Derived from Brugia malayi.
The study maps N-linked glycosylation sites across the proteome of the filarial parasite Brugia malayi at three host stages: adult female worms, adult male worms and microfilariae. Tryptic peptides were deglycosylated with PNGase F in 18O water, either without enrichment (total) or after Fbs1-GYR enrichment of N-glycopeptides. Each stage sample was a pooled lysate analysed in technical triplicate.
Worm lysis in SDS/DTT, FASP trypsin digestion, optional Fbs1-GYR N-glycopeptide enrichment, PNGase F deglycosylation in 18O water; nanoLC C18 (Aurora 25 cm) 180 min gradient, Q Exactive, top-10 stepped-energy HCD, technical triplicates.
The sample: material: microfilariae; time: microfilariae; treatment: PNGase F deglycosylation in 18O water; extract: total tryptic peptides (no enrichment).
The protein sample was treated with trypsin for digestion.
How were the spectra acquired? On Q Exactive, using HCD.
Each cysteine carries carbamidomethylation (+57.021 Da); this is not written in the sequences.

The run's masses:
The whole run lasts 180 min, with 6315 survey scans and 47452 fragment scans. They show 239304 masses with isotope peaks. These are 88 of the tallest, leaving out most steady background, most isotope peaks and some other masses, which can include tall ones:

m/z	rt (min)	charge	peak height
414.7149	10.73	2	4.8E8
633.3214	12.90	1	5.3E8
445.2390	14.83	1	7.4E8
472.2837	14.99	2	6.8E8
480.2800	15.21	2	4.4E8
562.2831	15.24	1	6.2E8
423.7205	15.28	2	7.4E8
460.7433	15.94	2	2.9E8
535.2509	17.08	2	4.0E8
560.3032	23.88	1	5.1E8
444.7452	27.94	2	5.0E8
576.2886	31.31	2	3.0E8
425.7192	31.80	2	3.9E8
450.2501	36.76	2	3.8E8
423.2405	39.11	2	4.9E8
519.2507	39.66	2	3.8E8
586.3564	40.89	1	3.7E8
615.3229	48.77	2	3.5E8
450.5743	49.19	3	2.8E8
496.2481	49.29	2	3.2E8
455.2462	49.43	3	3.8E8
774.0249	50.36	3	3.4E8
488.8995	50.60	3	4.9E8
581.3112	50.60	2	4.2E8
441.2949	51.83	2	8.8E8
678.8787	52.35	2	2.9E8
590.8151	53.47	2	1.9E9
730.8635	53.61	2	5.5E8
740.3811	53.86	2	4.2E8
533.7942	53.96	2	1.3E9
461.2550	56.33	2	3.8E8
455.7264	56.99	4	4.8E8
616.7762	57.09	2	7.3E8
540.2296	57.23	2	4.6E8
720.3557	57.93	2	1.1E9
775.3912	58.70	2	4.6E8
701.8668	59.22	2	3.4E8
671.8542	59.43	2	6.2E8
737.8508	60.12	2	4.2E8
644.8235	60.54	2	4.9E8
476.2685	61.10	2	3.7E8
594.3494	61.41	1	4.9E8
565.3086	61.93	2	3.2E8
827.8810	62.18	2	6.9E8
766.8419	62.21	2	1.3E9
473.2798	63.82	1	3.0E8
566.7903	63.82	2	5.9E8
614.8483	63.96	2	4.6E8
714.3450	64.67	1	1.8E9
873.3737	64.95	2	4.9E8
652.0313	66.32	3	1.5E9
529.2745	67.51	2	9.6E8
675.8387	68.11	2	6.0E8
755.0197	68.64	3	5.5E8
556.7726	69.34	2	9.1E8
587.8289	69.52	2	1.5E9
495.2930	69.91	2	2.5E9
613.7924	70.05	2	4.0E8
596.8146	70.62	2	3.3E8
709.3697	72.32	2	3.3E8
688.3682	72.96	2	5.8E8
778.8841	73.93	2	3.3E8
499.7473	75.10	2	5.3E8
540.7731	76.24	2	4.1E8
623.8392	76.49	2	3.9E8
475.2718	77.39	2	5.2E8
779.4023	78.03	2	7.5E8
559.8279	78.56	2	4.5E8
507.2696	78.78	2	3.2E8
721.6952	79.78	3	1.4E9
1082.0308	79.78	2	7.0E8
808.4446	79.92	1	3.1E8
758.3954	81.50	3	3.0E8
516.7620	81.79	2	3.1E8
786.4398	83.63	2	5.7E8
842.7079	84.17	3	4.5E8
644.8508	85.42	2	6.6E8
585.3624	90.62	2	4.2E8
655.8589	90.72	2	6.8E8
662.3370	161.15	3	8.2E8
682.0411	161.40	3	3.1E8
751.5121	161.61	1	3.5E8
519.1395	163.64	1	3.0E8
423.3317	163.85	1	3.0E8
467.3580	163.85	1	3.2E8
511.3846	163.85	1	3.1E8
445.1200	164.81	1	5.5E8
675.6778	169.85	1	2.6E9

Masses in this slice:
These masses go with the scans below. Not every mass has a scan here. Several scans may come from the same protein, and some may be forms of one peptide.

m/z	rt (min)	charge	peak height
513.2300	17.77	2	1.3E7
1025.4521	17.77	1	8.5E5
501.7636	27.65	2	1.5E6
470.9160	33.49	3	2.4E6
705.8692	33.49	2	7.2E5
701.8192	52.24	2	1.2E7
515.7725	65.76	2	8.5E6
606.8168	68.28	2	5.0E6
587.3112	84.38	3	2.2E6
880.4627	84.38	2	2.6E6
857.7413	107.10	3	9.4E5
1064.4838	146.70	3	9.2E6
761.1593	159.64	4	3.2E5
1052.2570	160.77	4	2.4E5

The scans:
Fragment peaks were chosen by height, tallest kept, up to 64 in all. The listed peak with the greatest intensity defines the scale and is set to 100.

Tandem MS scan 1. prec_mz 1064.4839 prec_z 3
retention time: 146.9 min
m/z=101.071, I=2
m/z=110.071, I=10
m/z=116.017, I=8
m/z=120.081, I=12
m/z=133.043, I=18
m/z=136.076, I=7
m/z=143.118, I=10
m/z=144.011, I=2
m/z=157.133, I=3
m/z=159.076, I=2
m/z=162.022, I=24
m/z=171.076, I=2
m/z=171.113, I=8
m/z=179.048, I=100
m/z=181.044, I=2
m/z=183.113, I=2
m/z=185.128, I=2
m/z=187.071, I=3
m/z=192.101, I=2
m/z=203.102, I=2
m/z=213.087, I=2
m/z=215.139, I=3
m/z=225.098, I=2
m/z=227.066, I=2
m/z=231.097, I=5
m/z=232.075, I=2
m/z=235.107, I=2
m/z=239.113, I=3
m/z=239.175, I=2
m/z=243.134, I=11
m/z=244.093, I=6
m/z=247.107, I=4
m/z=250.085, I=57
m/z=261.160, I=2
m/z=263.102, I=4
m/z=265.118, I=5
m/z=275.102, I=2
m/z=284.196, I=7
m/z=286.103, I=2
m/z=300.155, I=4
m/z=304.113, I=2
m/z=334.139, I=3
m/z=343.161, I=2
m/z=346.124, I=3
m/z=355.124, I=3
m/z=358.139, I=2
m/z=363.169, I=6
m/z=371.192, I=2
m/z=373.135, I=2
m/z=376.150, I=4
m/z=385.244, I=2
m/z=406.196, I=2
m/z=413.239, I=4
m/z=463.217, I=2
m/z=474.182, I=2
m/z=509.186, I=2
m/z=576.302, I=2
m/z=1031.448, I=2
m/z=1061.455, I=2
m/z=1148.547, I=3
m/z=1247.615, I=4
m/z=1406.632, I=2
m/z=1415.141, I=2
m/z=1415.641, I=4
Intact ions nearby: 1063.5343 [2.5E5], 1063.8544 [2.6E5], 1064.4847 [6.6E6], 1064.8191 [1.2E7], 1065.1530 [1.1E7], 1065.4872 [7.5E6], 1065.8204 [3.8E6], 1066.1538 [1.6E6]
Leading candidate: GILEYTEDQVVSTDFTGDTHSSIFDALAC - very likely, 90%
Source protein: a variant or close relative of Glyceraldehyde-3-phosphate dehydrogenase (G3PD, P48812)
Identified fragments: 179.048 (y1), 250.085 (y2), 133.043 (Imm-C(cam)), 120.081 (Imm-F), 243.134 (internal-LE), 143.118 (a2), 110.071 (Imm-H), 171.113 (b2), 136.076 (Imm-Y), 284.196 (b3), 244.093 (internal-DQ), 363.169 (y3), 265.118 (internal-YT), 231.097 (internal-TE), 263.102 (internal-DF), 413.239 (b4), 247.107 (internal-YT-H2O), 1415.641 (b26²⁺+i), 300.155 (internal-DAL), 1247.615 (b11), 215.139 (internal-LE-CO), 1148.547 (b10), 239.113 (internal-TH), 334.139 (internal-FDA), 355.124 (internal-EDQ-H2O), 187.071 (internal-DA), 346.124 (internal-TED), 157.133 (internal-AL-CO), 185.128 (internal-AL), 343.161 (internal-DQV), 203.102 (internal-TE-CO), 371.192 (internal-DALA), 385.244 (a4), 286.103 (internal-STD-H2O), 101.071 (Imm-Q), 159.076 (internal-TG), 261.160 (internal-IF), 1415.141 (b26²⁺), 235.107 (internal-DF-CO), 463.217 (internal-SIFD), 576.302 (b5), 373.135 (internal-EDQ), 225.098 (internal-HS), 232.075 (y2-H2O), 213.087 (internal-TE-H2O), 406.196 (internal-LEY), 304.113 (internal-STD), 509.186 (internal-YTED), 1406.632 (b26-NH3²⁺), 474.182 (internal-TEDQ)

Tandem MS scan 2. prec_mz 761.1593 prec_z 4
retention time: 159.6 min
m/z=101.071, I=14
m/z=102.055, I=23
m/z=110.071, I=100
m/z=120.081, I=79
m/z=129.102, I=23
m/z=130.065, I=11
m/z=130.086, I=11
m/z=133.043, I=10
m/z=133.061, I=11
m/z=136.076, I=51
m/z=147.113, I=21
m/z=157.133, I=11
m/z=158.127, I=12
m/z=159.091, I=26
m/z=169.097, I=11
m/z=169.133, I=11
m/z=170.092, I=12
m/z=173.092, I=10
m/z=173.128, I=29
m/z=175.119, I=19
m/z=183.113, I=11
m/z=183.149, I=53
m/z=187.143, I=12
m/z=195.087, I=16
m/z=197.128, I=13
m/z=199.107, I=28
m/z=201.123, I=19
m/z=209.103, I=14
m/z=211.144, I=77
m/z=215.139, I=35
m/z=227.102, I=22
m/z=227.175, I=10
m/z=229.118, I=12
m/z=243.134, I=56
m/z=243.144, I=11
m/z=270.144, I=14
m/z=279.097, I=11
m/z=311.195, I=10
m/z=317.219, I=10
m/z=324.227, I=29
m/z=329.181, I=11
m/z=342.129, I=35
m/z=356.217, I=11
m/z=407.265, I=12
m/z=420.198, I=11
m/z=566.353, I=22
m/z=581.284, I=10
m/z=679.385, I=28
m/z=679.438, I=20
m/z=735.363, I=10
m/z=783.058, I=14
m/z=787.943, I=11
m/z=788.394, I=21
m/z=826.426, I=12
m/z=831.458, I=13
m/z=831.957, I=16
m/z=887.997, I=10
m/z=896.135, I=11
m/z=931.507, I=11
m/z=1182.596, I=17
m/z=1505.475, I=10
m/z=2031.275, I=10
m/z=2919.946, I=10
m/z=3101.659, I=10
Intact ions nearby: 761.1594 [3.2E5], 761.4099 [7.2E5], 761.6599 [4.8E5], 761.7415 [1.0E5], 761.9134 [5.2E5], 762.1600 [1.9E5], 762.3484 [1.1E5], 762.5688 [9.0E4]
Leading candidate: LELPLLPEDCSLSLNTLVHAFPGAHGLK - very likely, 90%
Source protein: BMA-TDP-1 (Bma-tdp-1, A0A0K0JD55)
Identified fragments: 110.071 (Imm-H), 120.081 (Imm-F), 243.134 (b2), 215.139 (a2), 342.129 (internal-PED), 324.227 (internal-LPL), 679.385 (y7), 129.102 (y1-H2O), 102.055 (Imm-E), 566.353 (b5), 788.394 (y22³⁺), 147.113 (y1), 679.438 (b6), 831.957 (y16²⁺+i), 831.458 (y16²⁺), 130.086 (y1-NH3), 931.507 (y18²⁺), 787.943 (y15²⁺), 329.181 (internal-LNT), 896.135 (y25³⁺), 420.198 (internal-PGAHG), 356.217 (b3), 317.219 (y3), 887.997 (y17²⁺), 133.043 (Imm-C(cam))

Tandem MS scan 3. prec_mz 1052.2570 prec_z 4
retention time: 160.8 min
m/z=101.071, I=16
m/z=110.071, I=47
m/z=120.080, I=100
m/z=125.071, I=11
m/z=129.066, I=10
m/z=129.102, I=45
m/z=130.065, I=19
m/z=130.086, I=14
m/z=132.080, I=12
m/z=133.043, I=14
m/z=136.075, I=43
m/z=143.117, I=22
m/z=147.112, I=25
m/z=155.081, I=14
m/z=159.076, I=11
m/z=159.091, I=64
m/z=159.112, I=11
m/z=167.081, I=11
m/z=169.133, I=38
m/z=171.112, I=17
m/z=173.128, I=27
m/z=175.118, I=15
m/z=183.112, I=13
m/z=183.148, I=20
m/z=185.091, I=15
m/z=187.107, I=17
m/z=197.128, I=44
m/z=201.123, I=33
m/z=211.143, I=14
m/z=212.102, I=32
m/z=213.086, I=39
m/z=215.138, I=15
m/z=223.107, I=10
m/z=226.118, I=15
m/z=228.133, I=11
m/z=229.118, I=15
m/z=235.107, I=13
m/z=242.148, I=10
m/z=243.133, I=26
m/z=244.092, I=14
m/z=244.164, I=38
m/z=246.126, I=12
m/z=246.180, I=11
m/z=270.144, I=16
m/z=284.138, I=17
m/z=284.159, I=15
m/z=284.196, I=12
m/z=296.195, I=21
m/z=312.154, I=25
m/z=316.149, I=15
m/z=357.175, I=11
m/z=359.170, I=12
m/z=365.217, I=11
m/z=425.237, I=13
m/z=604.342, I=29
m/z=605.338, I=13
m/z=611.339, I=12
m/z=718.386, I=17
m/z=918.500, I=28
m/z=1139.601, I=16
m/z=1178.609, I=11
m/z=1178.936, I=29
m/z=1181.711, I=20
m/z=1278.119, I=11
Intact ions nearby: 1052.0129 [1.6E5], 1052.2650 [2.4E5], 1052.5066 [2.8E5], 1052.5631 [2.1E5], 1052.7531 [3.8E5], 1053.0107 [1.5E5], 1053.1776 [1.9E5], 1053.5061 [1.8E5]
Leading candidate: GILEYTEDQVVSTDFTGDTHSSIFDALACISLNPNFVK selected as M+2 - toss-up, 55%
Source protein: a variant or close relative of Glyceraldehyde-3-phosphate dehydrogenase (G3PD, P48812), if the peptide is right
Identified fragments: 120.080 (Imm-F), 110.071 (Imm-H), 129.102 (y1-H2O), 197.128 (y3²⁺), 136.075 (Imm-Y), 604.342 (y5), 918.500 (y8), 147.112 (y1), 143.117 (a2), 171.112 (b2), 718.386 (y6), 101.071 (Imm-Q), 133.043 (Imm-C(cam)), 130.086 (y1-NH3), 359.170 (internal-PNF), 284.196 (b3), 246.180 (y2)

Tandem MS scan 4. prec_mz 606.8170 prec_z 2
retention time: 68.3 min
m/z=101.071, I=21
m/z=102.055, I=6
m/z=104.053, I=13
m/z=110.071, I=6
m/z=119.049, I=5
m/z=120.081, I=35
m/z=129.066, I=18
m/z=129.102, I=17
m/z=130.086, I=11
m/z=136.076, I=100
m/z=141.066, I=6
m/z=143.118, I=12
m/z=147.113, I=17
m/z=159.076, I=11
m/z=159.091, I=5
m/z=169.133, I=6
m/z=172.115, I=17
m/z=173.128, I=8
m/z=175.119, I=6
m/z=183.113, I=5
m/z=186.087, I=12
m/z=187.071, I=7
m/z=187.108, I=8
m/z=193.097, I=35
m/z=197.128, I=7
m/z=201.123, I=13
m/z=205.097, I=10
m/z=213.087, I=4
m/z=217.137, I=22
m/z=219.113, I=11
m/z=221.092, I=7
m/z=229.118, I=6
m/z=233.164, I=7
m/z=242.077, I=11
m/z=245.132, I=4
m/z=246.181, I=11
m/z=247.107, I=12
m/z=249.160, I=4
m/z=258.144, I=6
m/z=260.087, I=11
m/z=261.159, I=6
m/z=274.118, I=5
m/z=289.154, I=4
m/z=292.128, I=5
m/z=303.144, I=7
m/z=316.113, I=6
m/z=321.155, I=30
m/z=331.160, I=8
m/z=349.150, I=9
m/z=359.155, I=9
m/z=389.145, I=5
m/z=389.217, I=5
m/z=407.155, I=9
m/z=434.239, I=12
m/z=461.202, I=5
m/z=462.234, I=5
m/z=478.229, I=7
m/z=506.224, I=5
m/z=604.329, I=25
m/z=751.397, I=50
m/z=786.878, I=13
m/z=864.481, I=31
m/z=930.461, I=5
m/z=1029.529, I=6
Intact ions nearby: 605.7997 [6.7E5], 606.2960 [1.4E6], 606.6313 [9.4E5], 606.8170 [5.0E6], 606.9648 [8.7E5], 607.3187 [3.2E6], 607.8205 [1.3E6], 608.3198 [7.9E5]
Leading candidate: GAGYLFGSDVVK - near certain, 99%
Source protein: Serine/threonine-protein phosphatase (Bma-pph-4.1, A0A1I9G470)
Identified fragments: 136.076 (Imm-Y), 751.397 (y7), 193.097 (internal-GY-CO), 120.081 (Imm-F), 864.481 (y8), 321.155 (a4), 604.329 (y6), 101.071 (a2), 129.066 (b2), 129.102 (y1-H2O), 147.113 (y1), 186.087 (b3), 434.239 (a5), 260.087 (internal-GSD), 246.181 (y2), 130.086 (y1-NH3), 242.077 (internal-GSD-H2O), 205.097 (internal-FG), 359.155 (internal-GSDV), 407.155 (internal-FGSD), 349.150 (b4), 221.092 (internal-GY), 233.164 (internal-LF-CO), 261.159 (internal-LF), 292.128 (internal-AGY), 462.234 (b5)

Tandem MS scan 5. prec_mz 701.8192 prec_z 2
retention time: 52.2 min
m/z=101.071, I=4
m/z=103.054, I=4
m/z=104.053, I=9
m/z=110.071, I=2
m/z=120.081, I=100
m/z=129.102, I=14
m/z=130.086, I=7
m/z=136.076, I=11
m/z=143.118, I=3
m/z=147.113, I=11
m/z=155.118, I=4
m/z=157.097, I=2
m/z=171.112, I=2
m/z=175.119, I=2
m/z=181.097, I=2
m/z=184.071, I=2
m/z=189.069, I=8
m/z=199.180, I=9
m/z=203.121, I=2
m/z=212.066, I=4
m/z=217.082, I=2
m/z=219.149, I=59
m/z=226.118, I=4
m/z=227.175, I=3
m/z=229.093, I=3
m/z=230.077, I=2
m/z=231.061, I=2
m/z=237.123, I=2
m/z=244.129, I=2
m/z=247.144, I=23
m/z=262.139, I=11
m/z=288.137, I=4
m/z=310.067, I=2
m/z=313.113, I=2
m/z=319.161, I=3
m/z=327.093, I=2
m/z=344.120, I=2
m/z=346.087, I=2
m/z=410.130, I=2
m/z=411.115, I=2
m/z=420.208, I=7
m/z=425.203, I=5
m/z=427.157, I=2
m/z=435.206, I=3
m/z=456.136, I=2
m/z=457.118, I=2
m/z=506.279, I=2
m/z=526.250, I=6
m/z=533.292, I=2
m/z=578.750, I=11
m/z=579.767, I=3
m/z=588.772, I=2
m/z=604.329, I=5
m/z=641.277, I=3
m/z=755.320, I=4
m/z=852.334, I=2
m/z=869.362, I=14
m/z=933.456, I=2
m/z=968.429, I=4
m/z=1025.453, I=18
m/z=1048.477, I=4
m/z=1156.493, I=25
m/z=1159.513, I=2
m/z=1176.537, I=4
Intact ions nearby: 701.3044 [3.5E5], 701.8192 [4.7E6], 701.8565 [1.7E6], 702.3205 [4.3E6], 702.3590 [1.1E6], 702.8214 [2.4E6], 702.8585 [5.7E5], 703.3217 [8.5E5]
Leading candidate: FVMGVNNDTYDK - near certain, 99%
Source protein: a variant or close relative of Glyceraldehyde-3-phosphate dehydrogenase (G3PD, P48812)
Identified fragments: 120.081 (Imm-F), 219.149 (a2), 1156.493 (y10), 247.144 (b2), 1025.453 (y9), 869.362 (y7), 129.102 (y1-H2O), 578.750 (y10²⁺), 136.076 (Imm-Y), 147.113 (y1), 262.139 (y2), 104.053 (Imm-M), 189.069 (internal-MG), 130.086 (y1-NH3), 526.250 (y4), 425.203 (y3), 288.137 (internal-VMG), 968.429 (y8), 755.320 (y6), 229.093 (internal-NN), 435.206 (b4), 641.277 (y5), 344.120 (internal-NND), 157.097 (internal-GV), 230.077 (internal-ND), 244.129 (y2-H2O), 852.334 (y7-NH3), 217.082 (internal-DT)

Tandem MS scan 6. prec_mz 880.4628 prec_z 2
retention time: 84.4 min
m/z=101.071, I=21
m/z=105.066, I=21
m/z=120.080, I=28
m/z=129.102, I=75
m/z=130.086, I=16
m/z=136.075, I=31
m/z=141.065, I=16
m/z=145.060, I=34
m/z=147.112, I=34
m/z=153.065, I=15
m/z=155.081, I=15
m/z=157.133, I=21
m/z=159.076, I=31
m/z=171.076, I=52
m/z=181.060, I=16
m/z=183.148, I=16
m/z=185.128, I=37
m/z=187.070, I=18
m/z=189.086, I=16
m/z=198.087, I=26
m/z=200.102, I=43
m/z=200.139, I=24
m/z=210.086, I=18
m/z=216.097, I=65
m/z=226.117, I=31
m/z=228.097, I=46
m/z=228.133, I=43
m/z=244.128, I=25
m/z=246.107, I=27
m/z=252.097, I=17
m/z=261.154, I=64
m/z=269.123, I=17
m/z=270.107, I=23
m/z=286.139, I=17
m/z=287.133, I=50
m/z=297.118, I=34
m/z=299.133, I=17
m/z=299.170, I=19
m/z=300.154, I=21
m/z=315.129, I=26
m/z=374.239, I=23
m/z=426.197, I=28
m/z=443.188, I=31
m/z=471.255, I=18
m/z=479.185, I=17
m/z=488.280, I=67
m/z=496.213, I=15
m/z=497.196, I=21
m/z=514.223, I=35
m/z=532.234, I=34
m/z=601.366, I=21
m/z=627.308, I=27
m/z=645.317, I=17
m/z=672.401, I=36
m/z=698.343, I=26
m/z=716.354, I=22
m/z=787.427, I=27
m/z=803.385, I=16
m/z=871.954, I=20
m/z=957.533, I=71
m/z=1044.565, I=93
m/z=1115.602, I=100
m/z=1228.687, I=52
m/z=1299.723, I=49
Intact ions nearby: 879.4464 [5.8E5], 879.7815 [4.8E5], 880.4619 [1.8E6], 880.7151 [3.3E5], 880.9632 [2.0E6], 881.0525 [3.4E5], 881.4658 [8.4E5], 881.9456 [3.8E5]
Leading candidate: SGTSQALASGLDALNLNK - near certain, 99%
Source protein: BMA-TDP-1 (Bma-tdp-1, A0A0K0JD55)
Identified fragments: 1115.602 (y11), 1044.565 (y10), 129.102 (y1-H2O), 957.533 (y9), 488.280 (y4), 216.097 (internal-SQ), 261.154 (y2), 171.076 (internal-TS-H2O), 1228.687 (y12), 287.133 (internal-SQA), 1299.723 (y13), 228.097 (b3-H2O), 200.102 (internal-QA), 228.133 (internal-LN), 185.128 (internal-AL), 672.401 (y6), 514.223 (b6-H2O), 532.234 (b6), 147.112 (y1), 145.060 (b2), 443.188 (b5-H2O), 159.076 (internal-GT), 787.427 (y7), 627.308 (b7-H2O), 246.107 (b3), 198.087 (internal-SQ-H2O), 698.343 (b8-H2O), 315.129 (b4-H2O), 244.128 (y2-NH3), 200.139 (internal-LN-CO), 374.239 (y3), 716.354 (b8), 101.071 (Imm-Q), 601.366 (y5), 300.154 (internal-LDA), 157.133 (internal-AL-CO), 871.954 (precursor-NH3²⁺), 299.170 (internal-ALN), 471.255 (y4-NH3), 187.070 (internal-DA), 286.139 (internal-GLD), 645.317 (b7), 269.123 (internal-SQA-H2O), 130.086 (y1-NH3), 189.086 (internal-TS), 803.385 (b9), 141.065 (internal-GT-H2O)

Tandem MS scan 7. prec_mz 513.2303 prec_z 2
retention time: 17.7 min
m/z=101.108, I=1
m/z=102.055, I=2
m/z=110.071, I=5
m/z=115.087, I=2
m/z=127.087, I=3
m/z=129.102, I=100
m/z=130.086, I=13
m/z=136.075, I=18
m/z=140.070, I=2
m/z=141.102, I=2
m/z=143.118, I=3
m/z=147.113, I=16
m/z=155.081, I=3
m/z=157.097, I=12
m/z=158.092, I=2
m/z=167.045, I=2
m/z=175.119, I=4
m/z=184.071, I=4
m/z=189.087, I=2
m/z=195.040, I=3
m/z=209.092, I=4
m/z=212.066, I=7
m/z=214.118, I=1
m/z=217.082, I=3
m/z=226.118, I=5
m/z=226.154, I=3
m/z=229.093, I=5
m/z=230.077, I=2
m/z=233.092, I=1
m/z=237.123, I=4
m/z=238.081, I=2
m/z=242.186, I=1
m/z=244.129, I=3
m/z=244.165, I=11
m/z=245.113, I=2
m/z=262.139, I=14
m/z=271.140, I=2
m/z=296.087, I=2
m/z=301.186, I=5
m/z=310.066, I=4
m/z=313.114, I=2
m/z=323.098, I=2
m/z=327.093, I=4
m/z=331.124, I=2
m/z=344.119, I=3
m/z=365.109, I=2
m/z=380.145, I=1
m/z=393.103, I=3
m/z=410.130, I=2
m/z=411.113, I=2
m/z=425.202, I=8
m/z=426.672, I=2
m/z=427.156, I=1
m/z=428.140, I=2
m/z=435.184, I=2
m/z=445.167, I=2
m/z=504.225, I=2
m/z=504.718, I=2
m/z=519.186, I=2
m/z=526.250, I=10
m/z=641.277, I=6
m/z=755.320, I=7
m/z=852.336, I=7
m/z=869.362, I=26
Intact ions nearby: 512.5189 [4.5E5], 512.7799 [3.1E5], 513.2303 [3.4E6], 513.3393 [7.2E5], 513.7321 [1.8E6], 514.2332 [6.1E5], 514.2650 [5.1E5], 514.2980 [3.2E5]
Compared with scan 5, the neutral mass is about 377.18 Da lighter. The peaks in common include that scan's y1, y2, y3, y4, y5, y6 and y7.
Leading candidate: GVNNDTYDK - near certain, 99%
Source protein: a variant or close relative of Glyceraldehyde-3-phosphate dehydrogenase (G3PD, P48812)
Identified fragments: 129.102 (a2), 869.362 (y7), 136.075 (Imm-Y), 147.113 (y1), 262.139 (y2), 130.086 (y1-NH3), 157.097 (b2), 526.250 (y4), 425.202 (y3), 852.336 (y7-NH3), 755.320 (y6), 641.277 (y5), 229.093 (internal-NN), 344.119 (internal-NND), 244.129 (y2-H2O), 217.082 (internal-DT), 313.114 (internal-NDT-H2O), 189.087 (internal-DT-CO), 435.184 (y7²⁺), 230.077 (internal-ND), 445.167 (internal-NNDT), 245.113 (y2-NH3), 271.140 (b3), 426.672 (y7-NH3²⁺), 331.124 (internal-NDT), 504.718 (precursor-NH3²⁺), 504.225 (precursor-H2O²⁺), 380.145 (internal-DTY), 214.118 (internal-VN), 101.108 (Imm-K)

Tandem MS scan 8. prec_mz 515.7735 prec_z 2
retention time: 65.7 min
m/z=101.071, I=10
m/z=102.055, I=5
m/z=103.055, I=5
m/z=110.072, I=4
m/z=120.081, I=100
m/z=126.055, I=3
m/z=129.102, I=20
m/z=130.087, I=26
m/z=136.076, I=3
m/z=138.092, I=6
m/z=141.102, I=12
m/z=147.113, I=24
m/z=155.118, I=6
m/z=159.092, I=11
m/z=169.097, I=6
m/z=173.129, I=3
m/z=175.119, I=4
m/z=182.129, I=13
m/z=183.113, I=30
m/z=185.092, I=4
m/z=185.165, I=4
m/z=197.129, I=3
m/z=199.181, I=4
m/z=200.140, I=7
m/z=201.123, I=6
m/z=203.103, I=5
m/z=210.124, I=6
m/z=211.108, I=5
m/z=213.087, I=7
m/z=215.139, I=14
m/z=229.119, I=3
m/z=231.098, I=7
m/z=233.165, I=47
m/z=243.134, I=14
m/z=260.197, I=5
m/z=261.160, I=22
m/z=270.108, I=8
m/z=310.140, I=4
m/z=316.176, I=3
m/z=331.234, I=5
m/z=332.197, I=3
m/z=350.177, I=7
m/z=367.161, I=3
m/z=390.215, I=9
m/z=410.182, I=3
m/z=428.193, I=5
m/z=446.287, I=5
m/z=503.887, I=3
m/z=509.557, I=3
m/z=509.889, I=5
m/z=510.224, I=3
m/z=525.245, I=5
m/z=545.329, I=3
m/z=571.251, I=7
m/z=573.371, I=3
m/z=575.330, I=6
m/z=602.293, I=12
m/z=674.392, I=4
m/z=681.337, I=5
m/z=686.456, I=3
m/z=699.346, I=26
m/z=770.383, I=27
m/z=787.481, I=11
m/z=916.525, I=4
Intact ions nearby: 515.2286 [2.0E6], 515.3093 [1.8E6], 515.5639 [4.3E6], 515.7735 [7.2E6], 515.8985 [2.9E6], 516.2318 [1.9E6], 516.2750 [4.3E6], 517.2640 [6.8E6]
Leading candidate: FLAPPDGWK - near certain, 98%
Source protein: BMA-TDP-1 (Bma-tdp-1, A0A0K0JD55)
Identified fragments: 120.081 (Imm-F), 233.165 (a2), 770.383 (y7), 130.087 (y1-NH3), 699.346 (y6), 147.113 (y1), 261.160 (b2), 129.102 (y1-H2O), 602.293 (y5), 141.102 (internal-AP-CO), 159.092 (Imm-W), 390.215 (y3), 270.108 (internal-PDG), 213.087 (internal-PD), 350.177 (y6²⁺), 169.097 (internal-AP), 681.337 (y6-H2O), 310.140 (internal-PPD), 185.092 (internal-PD-CO), 332.197 (b3), 367.161 (internal-PPDG)

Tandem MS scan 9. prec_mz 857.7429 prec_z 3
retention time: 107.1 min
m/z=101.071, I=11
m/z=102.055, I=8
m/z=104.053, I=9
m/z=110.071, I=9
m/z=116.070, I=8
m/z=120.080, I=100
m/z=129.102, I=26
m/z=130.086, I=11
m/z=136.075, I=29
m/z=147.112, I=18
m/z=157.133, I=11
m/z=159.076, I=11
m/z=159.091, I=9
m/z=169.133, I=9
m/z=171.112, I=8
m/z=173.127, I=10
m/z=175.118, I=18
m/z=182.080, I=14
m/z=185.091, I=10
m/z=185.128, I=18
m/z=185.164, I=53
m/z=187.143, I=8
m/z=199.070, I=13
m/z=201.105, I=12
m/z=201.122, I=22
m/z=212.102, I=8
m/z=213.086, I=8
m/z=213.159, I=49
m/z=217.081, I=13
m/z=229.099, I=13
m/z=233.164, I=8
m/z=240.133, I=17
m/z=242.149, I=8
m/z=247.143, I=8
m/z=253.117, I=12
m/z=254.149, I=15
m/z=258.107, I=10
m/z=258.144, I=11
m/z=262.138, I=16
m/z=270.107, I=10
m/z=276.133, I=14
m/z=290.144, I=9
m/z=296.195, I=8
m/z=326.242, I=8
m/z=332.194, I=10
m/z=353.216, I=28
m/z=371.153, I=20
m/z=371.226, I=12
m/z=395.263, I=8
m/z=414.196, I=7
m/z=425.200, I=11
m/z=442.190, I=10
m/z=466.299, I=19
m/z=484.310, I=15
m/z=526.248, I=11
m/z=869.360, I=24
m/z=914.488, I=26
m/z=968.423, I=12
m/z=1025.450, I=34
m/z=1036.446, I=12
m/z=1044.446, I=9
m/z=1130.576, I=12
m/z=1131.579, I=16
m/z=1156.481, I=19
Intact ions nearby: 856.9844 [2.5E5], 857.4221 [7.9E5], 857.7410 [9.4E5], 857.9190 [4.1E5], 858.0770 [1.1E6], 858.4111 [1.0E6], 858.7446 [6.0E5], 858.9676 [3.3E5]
Relative to scan 5, the neutral mass is about 1168.58 Da heavier. Shared peaks include that scan's y1, y2, y3, y4, y7, y8, y9 and y10.
Leading candidate: VIISAPSADAPM(+15.99)FVMGVNNDTYDK - very likely, 85%
Source protein: a variant or close relative of Glyceraldehyde-3-phosphate dehydrogenase (G3PD, P48812)
Identified fragments: 120.080 (Imm-F), 185.164 (a2), 213.159 (b2), 1025.450 (y9), 136.075 (Imm-Y), 129.102 (y1-H2O), 869.360 (y7), 201.122 (internal-IS), 371.153 (internal-PSAD), 1156.481 (y10), 466.299 (b5-H2O), 147.112 (y1), 262.138 (y2), 484.310 (b5), 199.070 (internal-DT-H2O), 217.081 (internal-DT), 968.423 (y8), 425.200 (y3), 130.086 (y1-NH3), 526.248 (y4), 159.076 (internal-SA), 185.091 (internal-PS), 442.190 (internal-PSADA), 173.127 (internal-IS-CO), 258.107 (internal-ADA), 104.053 (Imm-M), 1044.446 (y19²⁺), 326.242 (b3), 247.143 (internal-FV), 395.263 (b4-H2O)

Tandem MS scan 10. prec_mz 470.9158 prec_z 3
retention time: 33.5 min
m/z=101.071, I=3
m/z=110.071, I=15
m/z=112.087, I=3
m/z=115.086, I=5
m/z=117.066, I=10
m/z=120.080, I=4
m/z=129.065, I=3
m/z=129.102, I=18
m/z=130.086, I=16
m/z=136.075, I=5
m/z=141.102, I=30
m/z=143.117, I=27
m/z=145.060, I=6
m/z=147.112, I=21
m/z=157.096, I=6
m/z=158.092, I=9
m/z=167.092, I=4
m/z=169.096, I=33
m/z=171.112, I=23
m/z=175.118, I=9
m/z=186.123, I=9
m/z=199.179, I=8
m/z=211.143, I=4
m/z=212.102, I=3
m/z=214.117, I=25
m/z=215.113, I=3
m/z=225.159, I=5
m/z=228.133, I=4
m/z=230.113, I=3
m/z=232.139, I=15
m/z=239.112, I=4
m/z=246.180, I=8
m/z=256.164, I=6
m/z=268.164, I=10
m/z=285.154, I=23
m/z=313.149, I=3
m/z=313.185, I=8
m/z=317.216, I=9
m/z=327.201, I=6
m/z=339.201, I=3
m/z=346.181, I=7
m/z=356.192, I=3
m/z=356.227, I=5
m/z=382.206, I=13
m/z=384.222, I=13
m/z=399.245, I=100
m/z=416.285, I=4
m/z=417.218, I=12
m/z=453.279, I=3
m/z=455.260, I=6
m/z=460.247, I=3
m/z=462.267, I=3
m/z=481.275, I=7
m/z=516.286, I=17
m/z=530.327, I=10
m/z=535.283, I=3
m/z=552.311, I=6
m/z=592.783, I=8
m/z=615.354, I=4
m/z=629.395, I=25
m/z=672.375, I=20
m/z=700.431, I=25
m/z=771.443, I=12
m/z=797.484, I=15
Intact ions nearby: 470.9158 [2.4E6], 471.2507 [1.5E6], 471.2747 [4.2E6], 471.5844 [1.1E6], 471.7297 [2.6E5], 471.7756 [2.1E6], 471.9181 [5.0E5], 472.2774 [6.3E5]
Leading candidate: ILTQQTHEIDGR - very likely, 90%
Source protein: BMA-TDP-1 (Bma-tdp-1, A0A0K0JD55)
Identified fragments: 110.071 (Imm-H), 232.139 (y2), 175.118 (y1), 158.092 (y1-NH3), 199.179 (a2), 592.783 (y10²⁺), 112.087 (Imm-R-NH3), 215.113 (y2-NH3), 101.071 (Imm-Q), 460.247 (y4)

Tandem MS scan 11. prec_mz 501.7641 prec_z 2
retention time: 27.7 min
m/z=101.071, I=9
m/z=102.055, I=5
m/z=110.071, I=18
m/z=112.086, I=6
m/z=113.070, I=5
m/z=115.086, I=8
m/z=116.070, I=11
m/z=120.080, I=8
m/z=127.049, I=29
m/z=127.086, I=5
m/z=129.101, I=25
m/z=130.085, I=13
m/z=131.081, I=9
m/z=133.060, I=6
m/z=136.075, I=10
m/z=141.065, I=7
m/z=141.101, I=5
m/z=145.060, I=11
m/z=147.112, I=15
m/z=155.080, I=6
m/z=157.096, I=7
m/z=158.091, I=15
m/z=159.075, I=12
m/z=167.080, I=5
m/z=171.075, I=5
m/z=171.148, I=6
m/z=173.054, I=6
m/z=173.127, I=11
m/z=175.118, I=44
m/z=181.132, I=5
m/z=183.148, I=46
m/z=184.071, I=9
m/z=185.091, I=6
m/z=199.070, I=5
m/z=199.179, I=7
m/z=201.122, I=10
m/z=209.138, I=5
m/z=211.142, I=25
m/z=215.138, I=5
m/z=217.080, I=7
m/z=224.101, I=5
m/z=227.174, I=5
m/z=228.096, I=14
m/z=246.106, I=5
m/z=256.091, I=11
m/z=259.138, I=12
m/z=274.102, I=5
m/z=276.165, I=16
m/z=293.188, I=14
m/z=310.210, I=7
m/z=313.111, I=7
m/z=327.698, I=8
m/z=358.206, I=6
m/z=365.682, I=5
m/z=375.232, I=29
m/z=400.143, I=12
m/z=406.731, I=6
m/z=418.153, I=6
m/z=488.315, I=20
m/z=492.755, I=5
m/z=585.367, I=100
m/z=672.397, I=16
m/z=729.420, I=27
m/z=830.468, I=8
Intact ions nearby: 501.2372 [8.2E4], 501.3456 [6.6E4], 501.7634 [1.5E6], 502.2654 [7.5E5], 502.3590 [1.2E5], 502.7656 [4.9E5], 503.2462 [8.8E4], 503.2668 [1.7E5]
Leading candidate: GDTGSPIVTR - near certain, 99%
Source protein: BMA-TDP-1 (Bma-tdp-1, A0A0K0JD55)
Identified fragments: 585.367 (y5), 183.148 (internal-PI-CO), 175.118 (y1), 375.232 (y3), 729.420 (y7), 211.142 (internal-PI), 488.315 (y4), 672.397 (y6), 276.165 (y2), 158.091 (y1-NH3), 293.188 (y5²⁺), 400.143 (b5-H2O), 159.075 (internal-TG), 259.138 (y2-NH3), 145.060 (a2), 256.091 (b3-H2O), 173.127 (internal-VT-CO), 201.122 (internal-VT), 131.081 (internal-TG-CO), 830.468 (y8), 327.698 (y6-H2O²⁺), 310.210 (internal-PIV), 141.065 (internal-TG-H2O), 217.080 (internal-DT), 313.111 (b4-H2O), 157.096 (internal-SP-CO), 358.206 (y3-NH3), 173.054 (b2), 185.091 (internal-SP), 406.731 (y8-H2O²⁺), 112.086 (Imm-R-NH3), 418.153 (b5), 274.102 (b3), 492.755 (precursor-H2O²⁺), 246.106 (a3), 199.070 (internal-DT-H2O), 167.080 (internal-SP-H2O)

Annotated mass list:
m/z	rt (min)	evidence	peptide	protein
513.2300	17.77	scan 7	GVNNDTYDK	a variant or close relative of G3PD
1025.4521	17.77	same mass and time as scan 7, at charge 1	GVNNDTYDK	a variant or close relative of G3PD
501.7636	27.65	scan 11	GDTGSPIVTR	Bma-tdp-1
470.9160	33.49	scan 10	ILTQQTHEIDGR	Bma-tdp-1
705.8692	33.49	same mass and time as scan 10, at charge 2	ILTQQTHEIDGR	Bma-tdp-1
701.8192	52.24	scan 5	FVMGVNNDTYDK	a variant or close relative of G3PD
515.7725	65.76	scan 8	FLAPPDGWK	Bma-tdp-1
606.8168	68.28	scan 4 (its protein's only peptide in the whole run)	GAGYLFGSDVVK	Bma-pph-4.1 (rests on one peptide)
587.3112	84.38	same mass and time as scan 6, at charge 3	SGTSQALASGLDALNLNK	Bma-tdp-1
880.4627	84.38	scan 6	SGTSQALASGLDALNLNK	Bma-tdp-1
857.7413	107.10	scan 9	VIISAPSADAPM(+15.99)FVMGVNNDTYDK	a variant or close relative of G3PD
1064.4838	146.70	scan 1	GILEYTEDQVVSTDFTGDTHSSIFDALAC	a variant or close relative of G3PD
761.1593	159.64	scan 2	LELPLLPEDCSLSLNTLVHAFPGAHGLK	Bma-tdp-1
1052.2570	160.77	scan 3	GILEYTEDQVVSTDFTGDTHSSIFDALACISLNPNFVK selected as M+2 (uncertain)	a variant or close relative of G3PD, if the peptide is right

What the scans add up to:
- Scans 1, 5, 7 and 9: 4 peptides of Glyceraldehyde-3-phosphate dehydrogenase (G3PD, P48812) or of its close relatives. Scan 3 may belong here too.
- Scans 2, 6, 8, 10 and 11: 5 peptides of BMA-TDP-1 (Bma-tdp-1, A0A0K0JD55). These scans cover residues 46-73, 94-102, 219-230, 241-250 and 421-438 of its 478 residues.